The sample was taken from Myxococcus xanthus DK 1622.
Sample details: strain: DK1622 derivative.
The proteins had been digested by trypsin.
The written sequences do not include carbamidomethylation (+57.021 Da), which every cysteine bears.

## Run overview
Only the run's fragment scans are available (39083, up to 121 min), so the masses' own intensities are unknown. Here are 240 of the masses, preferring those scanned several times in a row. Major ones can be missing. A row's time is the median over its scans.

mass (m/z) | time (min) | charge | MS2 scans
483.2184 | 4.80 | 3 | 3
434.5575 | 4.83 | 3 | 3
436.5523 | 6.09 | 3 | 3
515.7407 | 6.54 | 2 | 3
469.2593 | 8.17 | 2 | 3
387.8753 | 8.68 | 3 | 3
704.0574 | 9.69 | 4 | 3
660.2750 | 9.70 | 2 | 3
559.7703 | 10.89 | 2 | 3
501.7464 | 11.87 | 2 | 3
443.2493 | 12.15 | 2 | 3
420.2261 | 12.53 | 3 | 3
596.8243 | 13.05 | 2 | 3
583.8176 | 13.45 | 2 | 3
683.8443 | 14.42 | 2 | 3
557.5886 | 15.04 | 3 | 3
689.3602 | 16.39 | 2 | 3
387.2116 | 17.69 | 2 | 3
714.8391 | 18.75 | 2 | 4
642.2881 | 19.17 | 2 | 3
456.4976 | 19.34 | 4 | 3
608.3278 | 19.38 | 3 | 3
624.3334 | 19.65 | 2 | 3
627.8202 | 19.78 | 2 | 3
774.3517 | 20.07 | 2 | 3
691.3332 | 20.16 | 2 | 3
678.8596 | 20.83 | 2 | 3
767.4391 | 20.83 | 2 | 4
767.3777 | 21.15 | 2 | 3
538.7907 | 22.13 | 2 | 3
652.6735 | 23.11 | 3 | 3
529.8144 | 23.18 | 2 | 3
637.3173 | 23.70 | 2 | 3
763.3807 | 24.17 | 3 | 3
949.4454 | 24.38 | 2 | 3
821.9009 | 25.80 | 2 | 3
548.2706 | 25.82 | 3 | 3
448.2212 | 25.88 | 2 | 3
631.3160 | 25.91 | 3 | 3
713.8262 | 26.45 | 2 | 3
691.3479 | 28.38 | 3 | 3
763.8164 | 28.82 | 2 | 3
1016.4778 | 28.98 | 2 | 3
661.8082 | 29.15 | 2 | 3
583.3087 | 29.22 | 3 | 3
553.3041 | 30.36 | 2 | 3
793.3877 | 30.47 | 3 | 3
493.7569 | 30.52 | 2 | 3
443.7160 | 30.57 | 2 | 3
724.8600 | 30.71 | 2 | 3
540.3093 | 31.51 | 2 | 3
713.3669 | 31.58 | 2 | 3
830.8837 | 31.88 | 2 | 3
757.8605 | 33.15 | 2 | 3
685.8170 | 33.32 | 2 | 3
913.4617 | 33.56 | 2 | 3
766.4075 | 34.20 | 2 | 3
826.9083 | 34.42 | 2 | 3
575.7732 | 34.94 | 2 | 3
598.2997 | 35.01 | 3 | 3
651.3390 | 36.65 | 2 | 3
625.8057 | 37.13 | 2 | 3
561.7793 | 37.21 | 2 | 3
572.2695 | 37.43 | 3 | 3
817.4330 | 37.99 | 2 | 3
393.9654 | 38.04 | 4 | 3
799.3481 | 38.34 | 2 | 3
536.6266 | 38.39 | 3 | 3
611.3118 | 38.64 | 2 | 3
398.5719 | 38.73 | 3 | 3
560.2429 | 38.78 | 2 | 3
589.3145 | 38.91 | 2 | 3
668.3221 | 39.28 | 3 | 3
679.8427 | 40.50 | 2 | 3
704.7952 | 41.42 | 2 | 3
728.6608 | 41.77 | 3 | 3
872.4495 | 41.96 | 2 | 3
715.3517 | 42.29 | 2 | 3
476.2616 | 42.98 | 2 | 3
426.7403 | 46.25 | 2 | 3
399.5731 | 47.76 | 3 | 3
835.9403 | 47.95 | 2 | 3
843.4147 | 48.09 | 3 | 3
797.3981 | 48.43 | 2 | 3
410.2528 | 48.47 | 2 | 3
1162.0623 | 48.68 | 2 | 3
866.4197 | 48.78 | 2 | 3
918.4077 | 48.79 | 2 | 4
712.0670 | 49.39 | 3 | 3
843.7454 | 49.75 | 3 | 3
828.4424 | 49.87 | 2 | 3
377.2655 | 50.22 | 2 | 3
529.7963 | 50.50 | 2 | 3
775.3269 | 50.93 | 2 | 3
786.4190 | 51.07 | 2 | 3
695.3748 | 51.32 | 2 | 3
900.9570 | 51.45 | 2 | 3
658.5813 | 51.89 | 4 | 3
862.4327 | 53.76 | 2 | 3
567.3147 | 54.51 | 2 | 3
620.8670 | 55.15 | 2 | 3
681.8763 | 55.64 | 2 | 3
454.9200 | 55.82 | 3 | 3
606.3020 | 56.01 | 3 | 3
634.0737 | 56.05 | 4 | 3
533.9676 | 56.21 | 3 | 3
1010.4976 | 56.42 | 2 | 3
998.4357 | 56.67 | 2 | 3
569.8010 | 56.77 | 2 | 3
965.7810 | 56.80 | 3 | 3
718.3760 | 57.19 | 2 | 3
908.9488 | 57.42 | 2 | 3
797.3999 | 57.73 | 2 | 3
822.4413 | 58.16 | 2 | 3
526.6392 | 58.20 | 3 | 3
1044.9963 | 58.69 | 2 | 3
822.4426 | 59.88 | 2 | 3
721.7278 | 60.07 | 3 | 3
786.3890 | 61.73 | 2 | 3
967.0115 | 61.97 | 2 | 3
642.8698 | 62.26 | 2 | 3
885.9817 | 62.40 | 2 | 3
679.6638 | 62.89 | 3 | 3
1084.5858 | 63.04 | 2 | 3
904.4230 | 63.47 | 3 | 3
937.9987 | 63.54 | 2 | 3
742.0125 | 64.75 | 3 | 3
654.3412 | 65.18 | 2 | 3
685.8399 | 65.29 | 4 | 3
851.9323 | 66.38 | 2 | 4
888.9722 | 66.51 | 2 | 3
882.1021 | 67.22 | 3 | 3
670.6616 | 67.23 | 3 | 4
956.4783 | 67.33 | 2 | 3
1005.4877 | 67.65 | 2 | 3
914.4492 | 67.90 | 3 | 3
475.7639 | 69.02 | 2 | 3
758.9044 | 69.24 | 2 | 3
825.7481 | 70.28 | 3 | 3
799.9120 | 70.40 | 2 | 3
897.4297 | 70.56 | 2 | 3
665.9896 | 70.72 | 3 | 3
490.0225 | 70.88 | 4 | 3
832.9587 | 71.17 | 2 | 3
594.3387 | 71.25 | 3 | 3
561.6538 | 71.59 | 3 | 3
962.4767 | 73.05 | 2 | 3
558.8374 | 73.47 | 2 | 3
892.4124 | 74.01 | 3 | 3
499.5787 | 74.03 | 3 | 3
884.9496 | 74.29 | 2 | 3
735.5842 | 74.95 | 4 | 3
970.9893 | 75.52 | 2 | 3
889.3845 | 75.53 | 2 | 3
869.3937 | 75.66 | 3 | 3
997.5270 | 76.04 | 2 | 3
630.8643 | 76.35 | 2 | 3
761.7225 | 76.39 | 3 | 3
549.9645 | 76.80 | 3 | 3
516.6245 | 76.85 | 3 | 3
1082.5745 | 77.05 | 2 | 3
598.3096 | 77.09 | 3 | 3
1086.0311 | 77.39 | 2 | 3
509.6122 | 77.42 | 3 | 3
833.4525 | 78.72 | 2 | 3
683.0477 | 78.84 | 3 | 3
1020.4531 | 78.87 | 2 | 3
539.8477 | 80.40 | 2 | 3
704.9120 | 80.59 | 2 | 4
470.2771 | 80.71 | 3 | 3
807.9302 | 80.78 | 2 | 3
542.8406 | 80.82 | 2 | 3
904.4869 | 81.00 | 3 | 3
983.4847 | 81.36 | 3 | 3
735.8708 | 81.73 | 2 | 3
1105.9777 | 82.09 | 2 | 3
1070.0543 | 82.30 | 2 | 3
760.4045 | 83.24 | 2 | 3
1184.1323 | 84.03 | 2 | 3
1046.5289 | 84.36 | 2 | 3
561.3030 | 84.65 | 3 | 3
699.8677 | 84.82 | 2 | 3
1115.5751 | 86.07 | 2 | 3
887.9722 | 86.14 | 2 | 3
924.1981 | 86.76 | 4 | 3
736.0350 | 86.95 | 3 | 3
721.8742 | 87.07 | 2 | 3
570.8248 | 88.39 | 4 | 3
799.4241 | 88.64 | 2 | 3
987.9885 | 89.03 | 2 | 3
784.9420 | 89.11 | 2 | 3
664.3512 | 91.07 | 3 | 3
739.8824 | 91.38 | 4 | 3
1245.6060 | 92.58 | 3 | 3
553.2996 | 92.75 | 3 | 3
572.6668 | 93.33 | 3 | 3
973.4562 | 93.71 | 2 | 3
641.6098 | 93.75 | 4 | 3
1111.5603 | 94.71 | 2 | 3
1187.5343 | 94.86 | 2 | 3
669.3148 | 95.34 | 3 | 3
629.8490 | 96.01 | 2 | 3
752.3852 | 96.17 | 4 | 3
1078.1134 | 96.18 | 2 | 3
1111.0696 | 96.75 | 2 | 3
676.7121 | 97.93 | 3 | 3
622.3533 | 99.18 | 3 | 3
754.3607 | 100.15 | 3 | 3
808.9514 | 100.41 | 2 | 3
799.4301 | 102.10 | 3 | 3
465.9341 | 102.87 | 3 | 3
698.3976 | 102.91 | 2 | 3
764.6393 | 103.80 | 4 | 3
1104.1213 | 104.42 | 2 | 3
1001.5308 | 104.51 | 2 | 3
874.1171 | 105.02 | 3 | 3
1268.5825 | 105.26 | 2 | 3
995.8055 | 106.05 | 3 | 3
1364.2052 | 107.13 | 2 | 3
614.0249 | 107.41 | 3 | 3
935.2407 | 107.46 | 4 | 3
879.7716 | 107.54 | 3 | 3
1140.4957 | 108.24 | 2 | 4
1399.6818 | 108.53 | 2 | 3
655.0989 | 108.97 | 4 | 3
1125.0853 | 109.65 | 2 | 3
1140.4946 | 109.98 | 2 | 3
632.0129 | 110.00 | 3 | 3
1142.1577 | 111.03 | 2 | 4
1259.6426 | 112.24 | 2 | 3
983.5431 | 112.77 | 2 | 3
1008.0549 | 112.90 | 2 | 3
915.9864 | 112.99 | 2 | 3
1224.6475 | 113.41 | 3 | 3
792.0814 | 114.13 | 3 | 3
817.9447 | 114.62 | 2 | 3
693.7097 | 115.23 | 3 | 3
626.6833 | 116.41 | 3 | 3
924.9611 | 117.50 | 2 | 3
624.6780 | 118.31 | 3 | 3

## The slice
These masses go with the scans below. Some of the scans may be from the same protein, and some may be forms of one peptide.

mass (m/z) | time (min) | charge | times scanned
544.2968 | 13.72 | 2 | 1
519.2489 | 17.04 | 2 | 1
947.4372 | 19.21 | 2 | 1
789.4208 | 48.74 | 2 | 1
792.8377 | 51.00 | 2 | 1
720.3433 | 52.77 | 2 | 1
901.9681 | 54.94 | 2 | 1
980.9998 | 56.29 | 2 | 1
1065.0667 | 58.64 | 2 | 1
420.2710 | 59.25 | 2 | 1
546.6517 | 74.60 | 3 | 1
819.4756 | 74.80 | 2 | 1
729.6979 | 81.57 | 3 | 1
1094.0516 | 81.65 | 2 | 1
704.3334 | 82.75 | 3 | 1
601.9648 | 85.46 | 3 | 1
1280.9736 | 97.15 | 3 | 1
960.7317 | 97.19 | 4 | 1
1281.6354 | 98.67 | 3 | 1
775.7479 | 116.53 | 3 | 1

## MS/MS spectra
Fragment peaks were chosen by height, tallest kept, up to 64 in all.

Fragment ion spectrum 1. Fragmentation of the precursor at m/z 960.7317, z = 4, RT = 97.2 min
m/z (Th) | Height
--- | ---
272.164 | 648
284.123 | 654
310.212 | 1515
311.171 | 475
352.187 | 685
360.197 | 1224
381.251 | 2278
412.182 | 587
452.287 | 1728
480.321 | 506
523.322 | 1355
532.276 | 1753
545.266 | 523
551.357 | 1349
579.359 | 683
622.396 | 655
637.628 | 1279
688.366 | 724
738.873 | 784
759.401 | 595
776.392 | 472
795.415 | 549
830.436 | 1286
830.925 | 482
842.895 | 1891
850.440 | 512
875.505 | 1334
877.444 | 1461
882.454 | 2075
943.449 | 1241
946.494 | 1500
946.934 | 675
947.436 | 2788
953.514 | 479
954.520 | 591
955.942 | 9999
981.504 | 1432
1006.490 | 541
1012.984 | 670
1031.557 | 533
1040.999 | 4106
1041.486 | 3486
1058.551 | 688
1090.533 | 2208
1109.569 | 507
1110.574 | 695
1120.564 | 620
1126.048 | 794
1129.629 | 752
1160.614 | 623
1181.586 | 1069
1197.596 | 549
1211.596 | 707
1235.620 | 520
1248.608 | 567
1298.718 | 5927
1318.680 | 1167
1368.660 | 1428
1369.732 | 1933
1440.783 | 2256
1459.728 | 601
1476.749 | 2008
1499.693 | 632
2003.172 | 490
Match: LASPYPFTELQTAGLAVGLPEGQMGNSEVGHTNIGAGR (prob. 99%)
Protein: 2,3-bisphosphoglycerate-independent phosphoglycerate mutase (gpmI, Q1DCX8)
Annotation:
955.94 → y19 2+
1041.00 → y21 2+
947.44 → y19-NH3 2+
1090.53 → y22 2+
882.45 → y9
1476.75 → b14
842.90 → y17 2+
532.28 → b5
877.44 → b8
981.50 → y10
1368.66 → y14
637.63 → y19 3+
360.20 → y4
1126.05 → y23 2+
688.37 → y7
1110.57 → y11
946.93 → y19-H2O 2+
284.12 → int(PEG)
272.16 → b3
1499.69 → y15
1459.73 → b14-NH3
412.18 → int(PEGQ)
1197.60 → y12
1006.49 → b9
776.39 → b7

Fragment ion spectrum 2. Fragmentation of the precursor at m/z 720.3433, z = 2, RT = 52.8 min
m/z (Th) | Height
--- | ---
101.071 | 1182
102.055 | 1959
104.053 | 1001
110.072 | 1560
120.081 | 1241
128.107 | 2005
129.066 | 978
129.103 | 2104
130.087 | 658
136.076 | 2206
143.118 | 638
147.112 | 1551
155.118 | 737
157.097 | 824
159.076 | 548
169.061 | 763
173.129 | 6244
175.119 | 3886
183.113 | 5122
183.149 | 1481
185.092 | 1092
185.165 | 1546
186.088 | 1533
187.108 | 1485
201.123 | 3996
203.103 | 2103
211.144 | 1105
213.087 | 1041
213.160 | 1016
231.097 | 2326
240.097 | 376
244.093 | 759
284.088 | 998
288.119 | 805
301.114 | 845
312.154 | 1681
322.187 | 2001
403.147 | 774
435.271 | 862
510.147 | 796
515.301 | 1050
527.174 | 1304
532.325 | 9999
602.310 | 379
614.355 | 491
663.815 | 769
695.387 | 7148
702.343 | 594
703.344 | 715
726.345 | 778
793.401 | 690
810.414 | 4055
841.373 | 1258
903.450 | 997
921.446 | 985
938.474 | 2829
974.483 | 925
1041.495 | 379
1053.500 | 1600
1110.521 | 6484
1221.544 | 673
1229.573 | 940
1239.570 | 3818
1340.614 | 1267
Match: VTEGDQDYPLFR (prob. 99%)
Protein: Peptidase M14 carboxypeptidase A domain-containing protein (MXAN_5846, Q1D040)
Annotation:
532.33 → y4
695.39 → y5
1110.52 → y9
173.13 → a2
183.11 → b2-H2O
810.41 → y6
201.12 → b2
175.12 → y1
1239.57 → y10
938.47 → y7
231.10 → int(TE)
136.08 → immonium Y
203.10 → int(TE-CO)
322.19 → y2
102.06 → immonium E
312.15 → b3-H2O
1053.50 → y8
183.15 → int(PL-CO)
1340.61 → y11
120.08 → immonium F
101.07 → immonium Q
211.14 → int(PL)
515.30 → y4-NH3
213.09 → int(TE-H2O)
921.45 → y7-NH3
435.27 → y3
301.11 → int(GDQ)
288.12 → int(TEG)
403.15 → int(TEGD)
244.09 → int(DQ)
1221.54 → y10-H2O

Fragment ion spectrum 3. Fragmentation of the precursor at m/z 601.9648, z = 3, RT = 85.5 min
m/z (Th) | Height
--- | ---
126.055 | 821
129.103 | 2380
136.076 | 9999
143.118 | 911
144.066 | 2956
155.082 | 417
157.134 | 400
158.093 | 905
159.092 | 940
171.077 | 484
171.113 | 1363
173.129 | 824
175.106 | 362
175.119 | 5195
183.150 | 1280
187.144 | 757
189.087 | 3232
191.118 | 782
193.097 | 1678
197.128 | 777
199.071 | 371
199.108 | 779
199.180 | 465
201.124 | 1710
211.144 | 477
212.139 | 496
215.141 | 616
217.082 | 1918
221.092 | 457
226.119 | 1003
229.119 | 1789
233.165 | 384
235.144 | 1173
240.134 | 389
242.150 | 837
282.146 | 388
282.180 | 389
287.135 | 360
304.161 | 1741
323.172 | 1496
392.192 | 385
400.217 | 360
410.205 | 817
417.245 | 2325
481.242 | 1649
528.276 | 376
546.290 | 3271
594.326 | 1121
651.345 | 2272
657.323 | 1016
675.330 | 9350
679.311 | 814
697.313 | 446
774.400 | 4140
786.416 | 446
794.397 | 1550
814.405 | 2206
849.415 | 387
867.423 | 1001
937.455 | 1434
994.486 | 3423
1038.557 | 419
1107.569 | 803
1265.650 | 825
Match: DTPPQSALGYVEELER (prob. 99%)
Protein: 2,3-bisphosphoglycerate-independent phosphoglycerate mutase (gpmI, Q1DCX8)
Annotation:
136.08 → immonium Y
675.33 → y5
175.12 → y1
774.40 → y6
994.49 → y8
546.29 → y4
189.09 → a2
417.25 → y3
217.08 → b2
229.12 → int(VE)
304.16 → y2
201.12 → int(VE-CO)
193.10 → int(GY-CO)
481.24 → int(PPQSA)
794.40 → y14 2+
323.17 → int(PPQ)
937.46 → y7
171.11 → int(LG)
594.33 → int(PPQSAL)
657.32 → y5-H2O
226.12 → int(PQ)
867.42 → b9
143.12 → int(LG-CO)
158.09 → y1-NH3
242.15 → int(ALG)
1265.65 → y11
410.21 → int(PPQS)
679.31 → b7-H2O
1107.57 → y9
199.11 → int(TP)
221.09 → int(GY)
697.31 → b7
849.42 → b9-H2O
528.28 → y4-H2O
199.07 → b2-H2O
287.14 → y2-NH3
400.22 → y3-NH3

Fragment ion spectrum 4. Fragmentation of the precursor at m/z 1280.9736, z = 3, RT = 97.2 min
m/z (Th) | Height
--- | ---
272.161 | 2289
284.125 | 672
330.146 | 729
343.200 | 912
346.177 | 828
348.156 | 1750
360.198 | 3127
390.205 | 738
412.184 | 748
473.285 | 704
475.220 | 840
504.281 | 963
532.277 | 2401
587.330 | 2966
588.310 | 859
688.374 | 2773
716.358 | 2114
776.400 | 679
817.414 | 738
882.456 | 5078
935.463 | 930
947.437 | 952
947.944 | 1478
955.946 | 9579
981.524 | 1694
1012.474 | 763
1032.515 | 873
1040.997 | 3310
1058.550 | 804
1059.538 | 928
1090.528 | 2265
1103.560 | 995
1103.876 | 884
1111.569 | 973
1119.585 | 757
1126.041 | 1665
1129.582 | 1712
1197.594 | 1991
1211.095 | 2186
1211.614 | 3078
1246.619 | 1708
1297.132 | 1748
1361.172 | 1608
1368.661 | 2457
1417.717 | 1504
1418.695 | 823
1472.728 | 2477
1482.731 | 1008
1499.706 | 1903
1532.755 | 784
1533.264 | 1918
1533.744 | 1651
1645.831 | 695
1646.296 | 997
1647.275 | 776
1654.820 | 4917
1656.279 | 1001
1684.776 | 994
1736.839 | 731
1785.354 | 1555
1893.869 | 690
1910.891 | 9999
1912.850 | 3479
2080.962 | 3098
Match: LASPYPFTELQTAGLAVGLPEGQMGNSEVGHTNIGAGR isolated at M+1 (prob. 99%)
Protein: 2,3-bisphosphoglycerate-independent phosphoglycerate mutase (gpmI, Q1DCX8)
Annotation:
1910.89 → y19
955.95 → y19 2+
882.46 → y9
1654.82 → y33 2+
1041.00 → y21 2+
360.20 → y4
2080.96 → y21
587.33 → y6
688.37 → y7
1368.66 → y14
532.28 → b5
272.16 → b3
1090.53 → y22 2+
1211.10 → y25 2+
716.36 → int(PFTELQ)
1197.59 → y12
1533.26 → y31 2+ isotope
1499.71 → y15
348.16 → int(SPY)
1297.13 → y27 2+
1246.62 → y26 2+
981.52 → y10
1126.04 → y23 2+
1361.17 → y28 2+
1417.72 → y29 2+
947.94 → y19-NH3 2+ isotope
1646.30 → y33-NH3 2+
1684.78 → y17
504.28 → a5
947.44 → y19-NH3 2+
343.20 → int(LQT)
475.22 → int(PFTE)
346.18 → int(PFT)
1532.76 → y31 2+
1012.47 → y20 2+
1119.59 → b10
412.18 → int(PEGQ)
330.15 → int(SPY-H2O)
473.29 → y5
1645.83 → y33-H2O 2+
1893.87 → y19-NH3
776.40 → b7
284.13 → int(PEG)

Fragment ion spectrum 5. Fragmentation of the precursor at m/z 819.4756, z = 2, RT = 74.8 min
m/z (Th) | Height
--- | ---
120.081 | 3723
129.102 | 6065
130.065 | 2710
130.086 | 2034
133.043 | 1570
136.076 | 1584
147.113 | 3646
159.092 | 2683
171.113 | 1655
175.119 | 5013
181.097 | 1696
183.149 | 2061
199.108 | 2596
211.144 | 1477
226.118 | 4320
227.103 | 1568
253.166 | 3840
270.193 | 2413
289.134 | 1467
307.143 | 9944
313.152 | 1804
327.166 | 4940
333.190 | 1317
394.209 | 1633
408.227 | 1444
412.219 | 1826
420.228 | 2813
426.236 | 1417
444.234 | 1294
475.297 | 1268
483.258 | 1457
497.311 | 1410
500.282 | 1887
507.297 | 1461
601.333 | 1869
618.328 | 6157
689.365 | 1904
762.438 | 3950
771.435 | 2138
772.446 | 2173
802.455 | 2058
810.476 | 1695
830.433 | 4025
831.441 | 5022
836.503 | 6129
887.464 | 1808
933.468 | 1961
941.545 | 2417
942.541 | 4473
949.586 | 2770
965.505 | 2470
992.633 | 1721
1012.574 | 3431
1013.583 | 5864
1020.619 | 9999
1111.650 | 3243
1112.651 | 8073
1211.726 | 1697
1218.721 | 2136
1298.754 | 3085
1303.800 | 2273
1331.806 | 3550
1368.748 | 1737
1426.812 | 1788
Match: LRPGILADIAPTLCK (prob. 99%)
Protein: 2,3-bisphosphoglycerate-independent phosphoglycerate mutase (gpmI, Q1DCX8)
Annotation:
1020.62 → b10
307.14 → y2
618.33 → y5
836.50 → b8
129.10 → y1-H2O
253.17 → b2-NH3
147.11 → y1
1331.81 → b13
420.23 → y3
949.59 → b9
270.19 → b2
1218.72 → b12
802.46 → y7
130.09 → y1-NH3
689.37 → y6
1368.75 → y13
810.48 → precursor-H2O 2+
133.04 → immonium C(cam)
289.13 → y2-H2O
475.30 → b9 2+

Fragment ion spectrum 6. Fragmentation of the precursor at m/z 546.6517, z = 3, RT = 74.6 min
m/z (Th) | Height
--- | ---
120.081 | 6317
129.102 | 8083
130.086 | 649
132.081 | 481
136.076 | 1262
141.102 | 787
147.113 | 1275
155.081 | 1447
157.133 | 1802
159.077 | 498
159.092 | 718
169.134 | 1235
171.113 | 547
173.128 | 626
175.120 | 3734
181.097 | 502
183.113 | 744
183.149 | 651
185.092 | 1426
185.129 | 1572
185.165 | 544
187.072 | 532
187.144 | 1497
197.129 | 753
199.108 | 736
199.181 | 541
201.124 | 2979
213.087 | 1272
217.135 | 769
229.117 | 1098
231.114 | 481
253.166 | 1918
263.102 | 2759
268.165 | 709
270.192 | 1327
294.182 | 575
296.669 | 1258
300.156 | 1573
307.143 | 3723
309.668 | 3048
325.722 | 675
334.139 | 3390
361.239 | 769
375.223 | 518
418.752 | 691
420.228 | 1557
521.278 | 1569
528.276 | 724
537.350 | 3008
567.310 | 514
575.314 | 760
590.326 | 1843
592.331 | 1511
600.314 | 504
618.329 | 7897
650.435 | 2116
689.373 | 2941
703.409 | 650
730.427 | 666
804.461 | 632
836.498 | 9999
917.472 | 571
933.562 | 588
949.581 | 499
The same neutral mass as scan 5, in a different charge state and at about the same time. The peaks in common include that scan's b2, b8, b9, y1, y2, y3, y5 and y6.
Match: LRPGILADIAPTLCK (prob. 99%)
Protein: 2,3-bisphosphoglycerate-independent phosphoglycerate mutase (gpmI, Q1DCX8)
Annotation:
836.50 → b8
129.10 → y1-H2O
618.33 → y5
175.12 → b3-H2O 2+
307.14 → y2
309.67 → y5 2+
537.35 → b5
201.12 → int(DI-CO)
689.37 → y6
650.44 → b6
253.17 → b2-NH3
157.13 → int(LA-CO)
300.16 → int(LAD)
185.13 → int(LA)
521.28 → y4
420.23 → y3
155.08 → int(PG)
270.19 → b2
147.11 → y1
229.12 → int(DI)
361.24 → b7 2+
199.11 → int(PT)
268.17 → int(PGI)
418.75 → b8 2+
325.72 → b6 2+
130.09 → y1-NH3
917.47 → y8
171.11 → int(GI)
187.07 → int(AD)
567.31 → int(PGILAD)
600.31 → y5-H2O
181.10 → int(PT-H2O)
949.58 → b9
159.08 → int(AD-CO)

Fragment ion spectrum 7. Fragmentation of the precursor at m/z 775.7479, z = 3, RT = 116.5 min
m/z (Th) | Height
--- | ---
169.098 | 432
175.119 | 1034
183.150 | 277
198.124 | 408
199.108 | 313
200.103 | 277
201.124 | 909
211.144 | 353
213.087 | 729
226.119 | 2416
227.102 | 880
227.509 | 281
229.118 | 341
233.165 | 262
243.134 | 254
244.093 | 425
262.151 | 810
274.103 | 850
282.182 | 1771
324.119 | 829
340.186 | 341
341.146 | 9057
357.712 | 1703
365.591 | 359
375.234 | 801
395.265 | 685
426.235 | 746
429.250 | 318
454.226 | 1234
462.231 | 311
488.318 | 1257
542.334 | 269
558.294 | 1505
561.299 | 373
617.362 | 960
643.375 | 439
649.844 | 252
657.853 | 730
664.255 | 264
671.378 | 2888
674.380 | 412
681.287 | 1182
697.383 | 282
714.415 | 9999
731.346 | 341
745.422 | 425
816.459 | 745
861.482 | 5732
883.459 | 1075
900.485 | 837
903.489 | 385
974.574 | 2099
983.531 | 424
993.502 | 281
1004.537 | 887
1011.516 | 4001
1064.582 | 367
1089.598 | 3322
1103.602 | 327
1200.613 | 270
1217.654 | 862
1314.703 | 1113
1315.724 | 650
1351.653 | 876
Match: LPALFEPDQPQDIFPELLSR (prob. 90%)
Protein: 2,3-bisphosphoglycerate-independent phosphoglycerate mutase (gpmI, Q1DCX8)
Annotation:
714.42 → y6
341.15 → int(PDQ)
861.48 → y7
1011.52 → b9
1089.60 → y9
671.38 → b6
226.12 → int(QP)
974.57 → y8
282.18 → b3
357.71 → y6 2+
558.29 → int(PALFE)
488.32 → y4
681.29 → int(PDQPQD)
1314.70 → y11
883.46 → b8
175.12 → y1
617.36 → y5
201.12 → int(LS)
227.10 → int(EP)
1351.65 → b12
1217.65 → y10
262.15 → y2
375.23 → y3
657.85 → y11 2+
213.09 → int(PD)
395.27 → b4
169.10 → int(PA)
244.09 → int(DQ)
198.12 → int(QP-CO)
211.14 → b2
340.19 → int(PEL)
229.12 → int(DI)
429.25 → int(PALF)
199.11 → int(EP-CO)
697.38 → y6-NH3
993.50 → b9-H2O
183.15 → a2
542.33 → b5
243.13 → int(EL)

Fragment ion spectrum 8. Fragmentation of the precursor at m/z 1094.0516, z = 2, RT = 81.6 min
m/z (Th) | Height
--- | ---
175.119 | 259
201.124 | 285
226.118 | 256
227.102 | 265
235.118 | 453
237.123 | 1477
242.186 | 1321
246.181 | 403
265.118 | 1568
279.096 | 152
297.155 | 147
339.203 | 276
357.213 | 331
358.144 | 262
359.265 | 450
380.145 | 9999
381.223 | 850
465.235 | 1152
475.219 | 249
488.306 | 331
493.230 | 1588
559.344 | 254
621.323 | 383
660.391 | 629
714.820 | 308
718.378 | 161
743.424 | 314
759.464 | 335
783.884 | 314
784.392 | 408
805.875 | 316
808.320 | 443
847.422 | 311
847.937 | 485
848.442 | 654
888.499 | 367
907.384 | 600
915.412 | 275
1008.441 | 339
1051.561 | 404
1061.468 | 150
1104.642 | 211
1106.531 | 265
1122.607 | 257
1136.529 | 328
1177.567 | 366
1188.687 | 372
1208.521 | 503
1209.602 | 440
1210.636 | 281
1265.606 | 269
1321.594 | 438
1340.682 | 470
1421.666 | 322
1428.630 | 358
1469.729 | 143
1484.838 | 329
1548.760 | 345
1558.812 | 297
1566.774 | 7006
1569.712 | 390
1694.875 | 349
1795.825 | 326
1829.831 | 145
Match: TYDLKPEMSAYEVTAELVK (prob. 99%)
Protein: 2,3-bisphosphoglycerate-independent phosphoglycerate mutase (gpmI, Q1DCX8)
Annotation:
380.15 → b3
1566.77 → y14
493.23 → b4
265.12 → b2
237.12 → a2
242.19 → int(LK)
465.24 → a4
848.44 → y15 2+ isotope
660.39 → y6
847.94 → y15 2+
1340.68 → y12
359.27 → y3
784.39 → y14 2+ isotope
1051.56 → y9
246.18 → y2
621.32 → b5
888.50 → y8
1428.63 → b12
1694.88 → y15
1548.76 → y14-H2O
759.46 → y7
357.21 → int(DLK)
488.31 → y4
1136.53 → b10
805.88 → b14-H2O 2+
783.88 → y14 2+
847.42 → b7
714.82 → b12 2+
201.12 → int(VT)
227.10 → int(PE)
358.14 → int(PEM)
1122.61 → y10
559.34 → y5
475.22 → b4-H2O
718.38 → b6
279.10 → int(YD)
1469.73 → y13

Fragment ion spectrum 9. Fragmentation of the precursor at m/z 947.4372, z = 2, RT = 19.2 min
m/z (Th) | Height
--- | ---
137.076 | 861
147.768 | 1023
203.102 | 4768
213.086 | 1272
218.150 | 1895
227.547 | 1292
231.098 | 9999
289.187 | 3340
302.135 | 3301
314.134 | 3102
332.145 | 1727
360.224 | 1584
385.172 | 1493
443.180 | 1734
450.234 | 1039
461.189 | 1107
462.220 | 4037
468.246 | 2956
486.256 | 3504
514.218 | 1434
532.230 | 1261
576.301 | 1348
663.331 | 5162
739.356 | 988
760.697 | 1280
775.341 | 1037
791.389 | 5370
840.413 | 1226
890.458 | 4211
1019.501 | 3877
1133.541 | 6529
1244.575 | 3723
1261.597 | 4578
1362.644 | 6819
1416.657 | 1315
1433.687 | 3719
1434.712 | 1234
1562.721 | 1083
Match: TETEATQNEVQSSEAAAK (prob. 99%)
Protein: Phasin family protein (MXAN_3079, Q1D7U1)
Annotation:
231.10 → b2
1362.64 → y13
1133.54 → y11
791.39 → y8
663.33 → y7
203.10 → a2
1261.60 → y12
890.46 → y9
1019.50 → y10
1244.58 → y12-NH3
1433.69 → y14
289.19 → y3
302.14 → int(TEA)
314.13 → b3-H2O
218.15 → y2
443.18 → b4-H2O
332.15 → b3
360.22 → y4
514.22 → b5-H2O
576.30 → y6
1416.66 → y14-NH3
213.09 → b2-H2O
532.23 → b5
461.19 → b4
1562.72 → y15

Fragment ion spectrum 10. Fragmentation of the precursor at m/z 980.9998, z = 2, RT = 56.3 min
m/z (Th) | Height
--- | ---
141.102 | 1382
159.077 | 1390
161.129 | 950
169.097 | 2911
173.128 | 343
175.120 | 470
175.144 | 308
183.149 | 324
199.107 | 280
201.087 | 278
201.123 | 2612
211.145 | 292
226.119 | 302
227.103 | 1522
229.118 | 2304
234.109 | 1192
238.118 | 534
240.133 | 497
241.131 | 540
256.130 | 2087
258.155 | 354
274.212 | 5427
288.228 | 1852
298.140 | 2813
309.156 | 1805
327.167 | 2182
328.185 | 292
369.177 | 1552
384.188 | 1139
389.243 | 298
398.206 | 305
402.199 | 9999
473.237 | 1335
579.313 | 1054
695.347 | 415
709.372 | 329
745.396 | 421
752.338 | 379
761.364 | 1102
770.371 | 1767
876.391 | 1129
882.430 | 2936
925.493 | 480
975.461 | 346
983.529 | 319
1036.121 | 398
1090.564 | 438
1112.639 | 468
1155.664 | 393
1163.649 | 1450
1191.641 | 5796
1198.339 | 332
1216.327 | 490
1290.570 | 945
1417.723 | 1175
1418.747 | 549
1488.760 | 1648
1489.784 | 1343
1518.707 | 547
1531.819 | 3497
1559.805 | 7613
Match: TRPPVSEDVPLPEAAPASAG (prob. 90%)
Protein: Bacterial lipid A biosynthesis acyltransferase (MXAN_1057, Q1DDF5)
Annotation:
402.20 → y5
1559.81 → b15
1191.64 → b11
1531.82 → a15
882.43 → b8
169.10 → int(AP)
298.14 → int(PEA)
327.17 → int(APAS)
256.13 → int(PAS)
770.37 → y9
1488.76 → b14
369.18 → int(PEAA)
227.10 → int(PE)
1163.65 → a11
159.08 → int(AS)
141.10 → int(AP-CO)
473.24 → y6
234.11 → y3
1417.72 → b13
384.19 → y5-H2O
579.31 → int(PLPEAA)
241.13 → b2-NH3
238.12 → int(PAS-H2O)
240.13 → int(AAP)
258.16 → b2
709.37 → b13 2+
183.15 → int(PL-CO)
211.15 → int(PL)
199.11 → int(PE-CO)
201.09 → int(EA)

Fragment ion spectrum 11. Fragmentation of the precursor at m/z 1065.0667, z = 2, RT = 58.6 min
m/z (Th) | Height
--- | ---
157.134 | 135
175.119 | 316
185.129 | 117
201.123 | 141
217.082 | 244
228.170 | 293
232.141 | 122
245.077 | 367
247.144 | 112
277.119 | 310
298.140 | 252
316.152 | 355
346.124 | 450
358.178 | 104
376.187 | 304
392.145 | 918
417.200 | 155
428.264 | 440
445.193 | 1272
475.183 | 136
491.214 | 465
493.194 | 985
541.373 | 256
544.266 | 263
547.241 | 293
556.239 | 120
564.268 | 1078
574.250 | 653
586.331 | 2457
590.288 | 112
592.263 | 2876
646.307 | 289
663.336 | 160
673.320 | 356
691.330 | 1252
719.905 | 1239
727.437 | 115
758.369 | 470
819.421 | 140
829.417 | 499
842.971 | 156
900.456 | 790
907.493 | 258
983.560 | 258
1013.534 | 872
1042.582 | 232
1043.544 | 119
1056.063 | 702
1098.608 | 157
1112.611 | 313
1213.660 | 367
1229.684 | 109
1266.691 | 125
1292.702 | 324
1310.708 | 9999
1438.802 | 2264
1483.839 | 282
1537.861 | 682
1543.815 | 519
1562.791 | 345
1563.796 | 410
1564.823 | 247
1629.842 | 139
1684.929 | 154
Match: VTDEFVKPTVLAAGDGTPVGR (prob. 99%)
Protein: 2,3-bisphosphoglycerate-independent phosphoglycerate mutase (gpmI, Q1DCX8)
Annotation:
1310.71 → y14
592.26 → b5
586.33 → y6
1438.80 → y15
445.19 → b4
691.33 → b6
719.91 → y15 2+
564.27 → a5
493.19 → int(TDEF)
392.15 → int(DEF)
1013.53 → y11
900.46 → y10
1056.06 → precursor-H2O 2+
1537.86 → y16
574.25 → b5-H2O
1543.82 → b15
829.42 → y9
758.37 → y8
491.21 → int(DEFV)
346.12 → int(TDE)
428.26 → y4
245.08 → int(DE)
1213.66 → y13
673.32 → b6-H2O
316.15 → b3
1292.70 → y14-H2O
175.12 → y1
1112.61 → y12
277.12 → int(EF)
376.19 → int(EFV)
228.17 → int(VK)
907.49 → y18 2+
298.14 → b3-H2O
217.08 → int(TD)
663.34 → a6
842.97 → y17 2+
417.20 → a4
1684.93 → y17
201.12 → b2
819.42 → b7
157.13 → int(LA-CO)
232.14 → y2
185.13 → int(LA)
247.14 → int(FV)
1229.68 → b11
358.18 → int(EFV-H2O)

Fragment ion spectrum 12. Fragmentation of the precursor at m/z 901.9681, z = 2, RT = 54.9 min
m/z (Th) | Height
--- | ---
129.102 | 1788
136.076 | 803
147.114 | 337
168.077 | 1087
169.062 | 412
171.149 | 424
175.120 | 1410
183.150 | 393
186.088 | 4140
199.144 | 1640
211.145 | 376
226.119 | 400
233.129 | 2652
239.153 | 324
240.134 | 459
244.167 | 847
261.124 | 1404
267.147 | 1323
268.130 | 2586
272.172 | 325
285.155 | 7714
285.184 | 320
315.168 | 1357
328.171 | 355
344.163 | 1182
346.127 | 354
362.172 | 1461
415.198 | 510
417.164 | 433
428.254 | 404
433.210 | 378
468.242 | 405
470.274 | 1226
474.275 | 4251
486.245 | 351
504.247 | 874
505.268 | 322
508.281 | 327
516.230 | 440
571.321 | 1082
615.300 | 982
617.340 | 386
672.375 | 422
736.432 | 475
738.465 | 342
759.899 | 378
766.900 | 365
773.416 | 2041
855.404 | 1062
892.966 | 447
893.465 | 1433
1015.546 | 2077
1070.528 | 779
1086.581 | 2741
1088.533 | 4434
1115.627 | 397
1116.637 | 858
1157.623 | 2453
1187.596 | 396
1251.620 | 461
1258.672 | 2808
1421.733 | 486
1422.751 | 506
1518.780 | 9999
Match: QGVPYTAALETTTPTPR (prob. 99%)
Protein: Peptidase M14 carboxypeptidase A domain-containing protein (MXAN_5846, Q1D040)
Annotation:
1518.78 → y14
285.16 → b3
186.09 → b2
1258.67 → y12
1086.58 → y10
233.13 → int(PY-CO)
268.13 → b3-NH3
1157.62 → y11
1015.55 → y9
773.42 → y7
362.17 → int(PYT)
893.47 → precursor-NH3 2+
175.12 → y1
261.12 → int(PY)
267.15 → b3-H2O
470.27 → y4
344.16 → int(PYT-H2O)
168.08 → b2-H2O
571.32 → y5
504.25 → int(PYTAA)
136.08 → immonium Y
1421.73 → y13
892.97 → precursor-H2O 2+
672.38 → y6
169.06 → b2-NH3
433.21 → int(PYTA)
759.90 → y14 2+
508.28 → y9 2+
272.17 → y2

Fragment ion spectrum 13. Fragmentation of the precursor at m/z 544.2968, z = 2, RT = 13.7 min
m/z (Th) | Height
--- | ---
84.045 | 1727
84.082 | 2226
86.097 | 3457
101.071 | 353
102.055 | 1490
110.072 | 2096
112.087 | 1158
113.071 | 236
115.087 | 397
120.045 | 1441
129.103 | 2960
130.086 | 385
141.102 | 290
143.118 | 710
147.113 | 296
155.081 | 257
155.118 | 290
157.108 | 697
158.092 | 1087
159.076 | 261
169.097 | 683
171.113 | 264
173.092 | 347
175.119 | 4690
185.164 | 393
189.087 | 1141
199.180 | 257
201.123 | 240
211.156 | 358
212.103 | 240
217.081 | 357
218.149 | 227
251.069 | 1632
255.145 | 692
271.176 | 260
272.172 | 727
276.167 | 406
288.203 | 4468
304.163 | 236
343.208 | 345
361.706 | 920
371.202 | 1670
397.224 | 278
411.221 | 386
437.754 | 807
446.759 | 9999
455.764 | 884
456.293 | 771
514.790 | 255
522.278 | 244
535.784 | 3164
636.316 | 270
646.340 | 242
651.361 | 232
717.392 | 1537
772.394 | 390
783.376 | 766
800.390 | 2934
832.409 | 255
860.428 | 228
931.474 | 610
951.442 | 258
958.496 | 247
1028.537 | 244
Match: RVDAAGTELR (prob. 99%)
Protein: Phasin family protein (MXAN_3079, Q1D7U1)
Annotation:
175.12 → y1
288.20 → y2
86.10 → immonium L/I
535.78 → precursor-NH3 2+
800.39 → b8
84.05 → immonium E-H2O
371.20 → b3
717.39 → y7
102.06 → immonium E
112.09 → immonium R-NH3
158.09 → y1-NH3
783.38 → b8-NH3
157.11 → y1-H2O
931.47 → y9
772.39 → a8
343.21 → a3
271.18 → y2-NH3
832.41 → y8
646.34 → y6

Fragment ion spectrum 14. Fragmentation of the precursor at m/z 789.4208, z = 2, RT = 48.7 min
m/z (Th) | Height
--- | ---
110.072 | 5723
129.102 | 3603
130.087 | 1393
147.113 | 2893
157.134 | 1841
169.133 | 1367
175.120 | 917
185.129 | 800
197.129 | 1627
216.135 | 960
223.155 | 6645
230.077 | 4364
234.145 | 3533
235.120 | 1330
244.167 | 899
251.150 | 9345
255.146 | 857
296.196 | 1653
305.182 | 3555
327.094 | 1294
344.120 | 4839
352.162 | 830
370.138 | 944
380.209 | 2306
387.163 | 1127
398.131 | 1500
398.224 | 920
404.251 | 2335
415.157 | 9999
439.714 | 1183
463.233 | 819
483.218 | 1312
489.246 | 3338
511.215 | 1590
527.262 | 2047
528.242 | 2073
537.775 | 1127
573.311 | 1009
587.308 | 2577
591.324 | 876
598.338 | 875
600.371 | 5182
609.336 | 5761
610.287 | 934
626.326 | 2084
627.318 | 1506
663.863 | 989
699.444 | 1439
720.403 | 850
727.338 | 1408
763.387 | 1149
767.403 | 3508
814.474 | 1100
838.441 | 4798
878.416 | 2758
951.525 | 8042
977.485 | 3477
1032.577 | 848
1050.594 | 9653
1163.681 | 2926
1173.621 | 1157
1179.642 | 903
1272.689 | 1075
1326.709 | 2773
Match: DNNAIVLAGTPHLDK (prob. 99%)
Protein: 2,3-bisphosphoglycerate-independent phosphoglycerate mutase (gpmI, Q1DCX8)
Annotation:
415.16 → b4
1050.59 → y10
251.15 → int(HL)
951.53 → y9
223.16 → int(HL-CO)
609.34 → y5
110.07 → immonium H
344.12 → b3
838.44 → y8
230.08 → b2
129.10 → y1-H2O
767.40 → y7
1163.68 → y11
147.11 → y1
528.24 → b5
157.13 → int(AI-CO)
511.22 → b5-NH3
398.13 → b4-NH3
130.09 → y1-NH3
235.12 → int(PH)
327.09 → b3-NH3
387.16 → a4
610.29 → b6-NH3
591.32 → y5-H2O
1032.58 → y10-H2O
463.23 → int(PHLD)
185.13 → int(AI)

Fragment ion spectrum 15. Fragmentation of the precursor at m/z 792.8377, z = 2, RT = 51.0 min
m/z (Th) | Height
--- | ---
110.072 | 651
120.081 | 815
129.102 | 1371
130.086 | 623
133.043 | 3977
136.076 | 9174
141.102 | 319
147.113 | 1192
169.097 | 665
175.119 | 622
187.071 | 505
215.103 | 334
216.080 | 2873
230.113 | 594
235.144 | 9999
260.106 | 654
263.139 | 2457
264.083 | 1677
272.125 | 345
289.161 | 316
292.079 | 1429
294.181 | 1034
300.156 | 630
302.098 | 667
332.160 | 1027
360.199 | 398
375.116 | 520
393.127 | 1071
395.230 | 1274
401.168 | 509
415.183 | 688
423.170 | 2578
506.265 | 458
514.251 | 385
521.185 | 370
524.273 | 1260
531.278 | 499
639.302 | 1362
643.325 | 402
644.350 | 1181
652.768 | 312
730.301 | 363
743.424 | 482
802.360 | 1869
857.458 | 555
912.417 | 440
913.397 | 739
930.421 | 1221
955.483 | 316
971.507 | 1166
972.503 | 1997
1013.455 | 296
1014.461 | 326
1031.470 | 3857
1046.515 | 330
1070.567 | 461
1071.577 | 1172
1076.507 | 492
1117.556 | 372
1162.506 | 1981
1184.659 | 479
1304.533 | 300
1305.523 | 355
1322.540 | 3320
Match: YVCMTQYDETFK (prob. 99%)
Protein: 2,3-bisphosphoglycerate-independent phosphoglycerate mutase (gpmI, Q1DCX8)
Annotation:
235.14 → a2
136.08 → immonium Y
133.04 → immonium C(cam)
1031.47 → y8
1322.54 → y10
423.17 → b3
263.14 → b2
1162.51 → y9
802.36 → y6
264.08 → int(CM-CO)
292.08 → int(CM)
129.10 → y1-H2O
639.30 → y5
395.23 → y3
524.27 → y4
930.42 → y7
147.11 → y1
393.13 → int(CMT)
294.18 → y2
120.08 → immonium F
913.40 → y7-NH3
260.11 → int(VC)
130.09 → y1-NH3
230.11 → int(TQ)
375.12 → int(CMT-H2O)
506.27 → y4-H2O
912.42 → y7-H2O
521.19 → int(CMTQ)
1305.52 → y10-NH3
1014.46 → y8-H2O isotope
652.77 → y10-H2O 2+
1304.53 → y10-H2O
1013.46 → y8-H2O

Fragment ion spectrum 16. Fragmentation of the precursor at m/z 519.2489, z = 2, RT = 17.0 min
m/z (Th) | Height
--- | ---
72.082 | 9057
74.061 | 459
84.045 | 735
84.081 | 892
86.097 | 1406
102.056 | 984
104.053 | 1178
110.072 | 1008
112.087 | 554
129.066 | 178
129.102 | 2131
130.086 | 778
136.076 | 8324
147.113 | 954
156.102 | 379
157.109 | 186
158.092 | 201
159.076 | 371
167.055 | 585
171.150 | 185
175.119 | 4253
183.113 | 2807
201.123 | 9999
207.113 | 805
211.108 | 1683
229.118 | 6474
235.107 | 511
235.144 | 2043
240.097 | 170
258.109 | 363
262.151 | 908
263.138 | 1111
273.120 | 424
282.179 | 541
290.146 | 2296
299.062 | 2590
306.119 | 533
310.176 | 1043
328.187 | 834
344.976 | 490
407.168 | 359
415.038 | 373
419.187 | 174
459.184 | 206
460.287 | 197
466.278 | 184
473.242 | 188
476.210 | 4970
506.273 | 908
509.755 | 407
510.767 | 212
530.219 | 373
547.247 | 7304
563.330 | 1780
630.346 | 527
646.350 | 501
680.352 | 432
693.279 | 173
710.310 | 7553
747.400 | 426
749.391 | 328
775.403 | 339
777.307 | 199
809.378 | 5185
Match: EVVYAGEDR (prob. 99%)
Protein: 2,3-bisphosphoglycerate-independent phosphoglycerate mutase (gpmI, Q1DCX8)
Annotation:
201.12 → a2
72.08 → immonium V
136.08 → immonium Y
710.31 → y6
547.25 → y5
229.12 → b2
809.38 → y7
476.21 → y4
175.12 → y1
290.15 → y2
235.14 → int(VY-CO)
211.11 → b2-H2O
263.14 → int(VY)
310.18 → b3-H2O
102.06 → a1
328.19 → b3
207.11 → int(YA-CO)
84.05 → immonium E-H2O
112.09 → immonium R-NH3
235.11 → int(YA)
273.12 → y2-NH3
530.22 → y5-NH3
258.11 → int(AGE)
459.18 → y4-NH3
158.09 → y1-NH3
473.24 → b4-H2O
157.11 → y1-H2O
129.07 → int(AG)
419.19 → y3
693.28 → y6-NH3
240.10 → int(AGE-H2O)

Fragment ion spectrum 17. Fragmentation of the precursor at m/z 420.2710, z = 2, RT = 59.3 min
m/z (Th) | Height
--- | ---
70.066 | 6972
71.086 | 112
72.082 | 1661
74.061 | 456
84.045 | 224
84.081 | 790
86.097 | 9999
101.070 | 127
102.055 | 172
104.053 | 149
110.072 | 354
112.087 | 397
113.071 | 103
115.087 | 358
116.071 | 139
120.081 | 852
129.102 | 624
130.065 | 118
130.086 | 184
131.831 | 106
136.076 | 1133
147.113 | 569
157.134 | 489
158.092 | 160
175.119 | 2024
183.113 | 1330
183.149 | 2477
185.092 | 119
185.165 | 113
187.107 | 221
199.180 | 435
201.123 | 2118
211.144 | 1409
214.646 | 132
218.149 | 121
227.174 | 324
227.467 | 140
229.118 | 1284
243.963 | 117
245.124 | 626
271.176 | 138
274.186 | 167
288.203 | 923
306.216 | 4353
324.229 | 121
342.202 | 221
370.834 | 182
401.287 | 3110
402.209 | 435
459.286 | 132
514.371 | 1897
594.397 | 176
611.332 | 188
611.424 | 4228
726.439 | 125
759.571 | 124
Match: LDPLILR (prob. 99%)
Protein: Serine/threonine protein kinase (MXAN_3710, Q1D627)
Annotation:
86.10 → immonium L/I
70.07 → immonium P
306.22 → y5 2+
611.42 → y5
401.29 → y3
183.15 → int(PL-CO)
201.12 → a2
175.12 → y1
514.37 → y4
211.14 → int(PL)
229.12 → b2
288.20 → y2
199.18 → int(LI-CO)
112.09 → immonium R-NH3
227.17 → int(LI)
594.40 → y5-NH3
158.09 → y1-NH3
271.18 → y2-NH3
324.23 → int(PLI)

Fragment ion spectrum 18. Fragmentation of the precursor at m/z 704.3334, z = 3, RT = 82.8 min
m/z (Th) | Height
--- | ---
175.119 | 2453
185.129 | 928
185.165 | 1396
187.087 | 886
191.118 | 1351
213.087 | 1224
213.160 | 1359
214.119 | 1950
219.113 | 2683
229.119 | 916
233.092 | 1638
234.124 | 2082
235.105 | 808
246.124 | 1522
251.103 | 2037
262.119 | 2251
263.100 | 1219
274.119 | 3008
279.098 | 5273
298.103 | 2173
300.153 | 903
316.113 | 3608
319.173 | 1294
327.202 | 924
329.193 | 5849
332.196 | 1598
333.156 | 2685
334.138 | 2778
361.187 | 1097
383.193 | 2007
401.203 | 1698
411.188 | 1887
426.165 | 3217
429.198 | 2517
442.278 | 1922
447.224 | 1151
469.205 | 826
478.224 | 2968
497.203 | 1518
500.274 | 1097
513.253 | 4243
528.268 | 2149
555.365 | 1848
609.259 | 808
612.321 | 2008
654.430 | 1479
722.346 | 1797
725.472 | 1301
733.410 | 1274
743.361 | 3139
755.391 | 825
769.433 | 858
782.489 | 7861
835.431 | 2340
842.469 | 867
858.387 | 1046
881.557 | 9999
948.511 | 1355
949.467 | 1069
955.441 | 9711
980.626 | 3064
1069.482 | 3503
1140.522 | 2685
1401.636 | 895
Match: YDFALVNFANPDMVGHSGR isolated at M+1 (prob. 99%)
Protein: 2,3-bisphosphoglycerate-independent phosphoglycerate mutase (gpmI, Q1DCX8)
Annotation:
955.44 → y9
279.10 → b2
513.25 → y5
1069.48 → y10
426.17 → b3
743.36 → y7
478.22 → y9 2+
334.14 → int(DFA)
333.16 → int(NFA)
1140.52 → y11
175.12 → y1
251.10 → a2
612.32 → y6
332.20 → int(FAL)
497.20 → b4
319.17 → y3
447.22 → int(DFAL)
361.19 → int(VNF)
858.39 → y8
327.20 → int(LVN)
1401.64 → y13
469.21 → a4

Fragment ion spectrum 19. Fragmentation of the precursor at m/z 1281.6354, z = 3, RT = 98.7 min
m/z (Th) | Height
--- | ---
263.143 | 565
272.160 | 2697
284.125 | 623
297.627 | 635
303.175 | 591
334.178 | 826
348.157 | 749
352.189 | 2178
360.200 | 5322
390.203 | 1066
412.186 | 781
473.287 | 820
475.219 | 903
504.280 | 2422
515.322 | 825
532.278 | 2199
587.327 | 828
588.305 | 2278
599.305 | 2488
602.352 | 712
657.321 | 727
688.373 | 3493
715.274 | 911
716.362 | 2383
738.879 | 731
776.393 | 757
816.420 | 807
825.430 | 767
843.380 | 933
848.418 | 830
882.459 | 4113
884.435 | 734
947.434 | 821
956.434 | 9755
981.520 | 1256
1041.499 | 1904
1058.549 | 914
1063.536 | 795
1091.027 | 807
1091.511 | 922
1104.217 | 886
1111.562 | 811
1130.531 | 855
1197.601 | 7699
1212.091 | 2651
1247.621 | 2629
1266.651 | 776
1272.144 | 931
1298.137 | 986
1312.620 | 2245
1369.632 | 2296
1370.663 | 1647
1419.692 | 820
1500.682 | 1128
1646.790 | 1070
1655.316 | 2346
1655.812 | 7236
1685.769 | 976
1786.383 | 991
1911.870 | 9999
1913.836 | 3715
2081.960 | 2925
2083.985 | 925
Match: LASPYPFTELQTAGLAVGLPEGQMGN(+0.98)SEVGHTNIGAGR isolated at M+2 (prob. 90%)
Protein: 2,3-bisphosphoglycerate-independent phosphoglycerate mutase (gpmI, Q1DCX8)
Annotation:
1911.87 → y19
956.43 → y19 2+
1197.60 → y12
1655.81 → y33 2+ isotope
360.20 → y4
882.46 → y9
688.37 → y7
2081.96 → y21
272.16 → b3
1247.62 → b11
599.31 → y12 2+
504.28 → a5
716.36 → int(PFTELQ)
1655.32 → y33 2+
1369.63 → y14
588.31 → int(PFTEL)
1312.62 → y13
532.28 → b5
1041.50 → y21 2+
981.52 → y10
1500.68 → y15
1646.79 → y33-NH3 2+
1685.77 → y17
843.38 → y17 2+
475.22 → int(PFTE)
587.33 → y6
947.43 → y19-H2O 2+
473.29 → y5
1419.69 → b13
1091.03 → y22 2+
412.19 → int(PEGQ)
825.43 → y8
776.39 → b7
348.16 → int(SPY)
284.13 → int(PEG)
303.18 → y3

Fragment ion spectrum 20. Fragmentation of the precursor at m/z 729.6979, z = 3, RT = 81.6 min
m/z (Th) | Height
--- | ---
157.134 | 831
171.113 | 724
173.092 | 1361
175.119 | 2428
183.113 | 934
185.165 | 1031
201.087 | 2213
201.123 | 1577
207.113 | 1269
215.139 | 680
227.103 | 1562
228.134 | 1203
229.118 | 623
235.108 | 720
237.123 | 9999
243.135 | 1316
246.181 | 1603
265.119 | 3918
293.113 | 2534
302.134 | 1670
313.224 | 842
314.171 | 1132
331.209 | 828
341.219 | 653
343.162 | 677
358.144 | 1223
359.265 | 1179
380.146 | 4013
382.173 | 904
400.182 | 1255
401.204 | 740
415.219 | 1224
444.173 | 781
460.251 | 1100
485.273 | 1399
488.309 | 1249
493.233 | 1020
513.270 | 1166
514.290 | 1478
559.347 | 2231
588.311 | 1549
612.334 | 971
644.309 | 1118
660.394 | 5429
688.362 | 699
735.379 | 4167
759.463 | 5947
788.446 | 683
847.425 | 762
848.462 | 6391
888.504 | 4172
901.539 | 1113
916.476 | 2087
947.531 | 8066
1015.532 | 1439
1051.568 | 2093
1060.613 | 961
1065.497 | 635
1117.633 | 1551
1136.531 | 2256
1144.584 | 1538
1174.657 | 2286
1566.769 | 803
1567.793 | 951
The same neutral mass as scan 8, at another charge and at about the same time. Shared peaks include that scan's y3, y4, y5, y6, y7, y8, y9 and y14.
Match: TYDLKPEMSAYEVTAELVK (prob. 90%)
Protein: 2,3-bisphosphoglycerate-independent phosphoglycerate mutase (gpmI, Q1DCX8)
Annotation:
237.12 → a2
759.46 → y7
660.39 → y6
888.50 → y8
380.15 → b3
265.12 → b2
1136.53 → b10
559.35 → y5
1051.57 → y9
302.13 → int(TAE)
246.18 → y2
488.31 → y4
415.22 → int(TAEL)
358.14 → int(PEM)
359.27 → y3
314.17 → int(AEL)
493.23 → b4
1566.77 → y14
847.43 → b7
401.20 → int(EVTA)
1065.50 → b9

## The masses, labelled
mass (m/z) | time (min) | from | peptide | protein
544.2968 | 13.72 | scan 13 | RVDAAGTELR | Phasin family protein (Q1D7U1)
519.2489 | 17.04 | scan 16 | EVVYAGEDR | gpmI
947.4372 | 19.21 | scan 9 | TETEATQNEVQSSEAAAK | Phasin family protein (Q1D7U1)
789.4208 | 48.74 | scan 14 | DNNAIVLAGTPHLDK | gpmI
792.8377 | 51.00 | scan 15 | YVCMTQYDETFK | gpmI
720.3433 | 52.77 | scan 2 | VTEGDQDYPLFR | Peptidase M14 carboxypeptidase A domain-containing protein (Q1D040)
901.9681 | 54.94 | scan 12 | QGVPYTAALETTTPTPR | Peptidase M14 carboxypeptidase A domain-containing protein (Q1D040)
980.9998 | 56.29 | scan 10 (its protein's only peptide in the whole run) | TRPPVSEDVPLPEAAPASAG | Bacterial lipid A biosynthesis acyltransferase (Q1DDF5) (rests on one peptide)
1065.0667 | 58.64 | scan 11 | VTDEFVKPTVLAAGDGTPVGR | gpmI
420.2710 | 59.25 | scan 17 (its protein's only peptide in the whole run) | LDPLILR | Serine/threonine protein kinase (Q1D627) (rests on one peptide)
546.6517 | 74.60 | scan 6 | LRPGILADIAPTLCK | gpmI
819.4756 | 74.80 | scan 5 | LRPGILADIAPTLCK | gpmI
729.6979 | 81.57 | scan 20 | TYDLKPEMSAYEVTAELVK | gpmI
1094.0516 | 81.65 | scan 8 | TYDLKPEMSAYEVTAELVK | gpmI
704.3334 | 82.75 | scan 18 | YDFALVNFANPDMVGHSGR isolated at M+1 | gpmI
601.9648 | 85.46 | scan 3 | DTPPQSALGYVEELER | gpmI
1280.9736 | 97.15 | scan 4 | LASPYPFTELQTAGLAVGLPEGQMGNSEVGHTNIGAGR isolated at M+1 | gpmI
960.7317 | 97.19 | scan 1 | LASPYPFTELQTAGLAVGLPEGQMGNSEVGHTNIGAGR | gpmI
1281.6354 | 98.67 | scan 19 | LASPYPFTELQTAGLAVGLPEGQMGN(+0.98)SEVGHTNIGAGR isolated at M+2 | gpmI
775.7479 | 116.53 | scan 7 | LPALFEPDQPQDIFPELLSR | gpmI

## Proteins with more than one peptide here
- Scans 1, 3, 4, 5, 6, 7, 8, 11, 14, 15, 16, 18, 19 and 20: 10 peptides of 2,3-bisphosphoglycerate-independent phosphoglycerate mutase (gpmI, Q1DCX8). These scans cover residues 22-74, 155-170, 229-249, 291-322, 348-356, 367-385, 392-410 and 482-496 of its 513 residues.
- Scans 2 and 12: 2 peptides of Peptidase M14 carboxypeptidase A domain-containing protein (MXAN_5846, Q1D040). These scans cover residues 25-36 and 227-243 of its 265 residues.
- Scans 9 and 13: 2 peptides of Phasin family protein (MXAN_3079, Q1D7U1). These scans cover residues 15-32 and 114-123 of its 184 residues.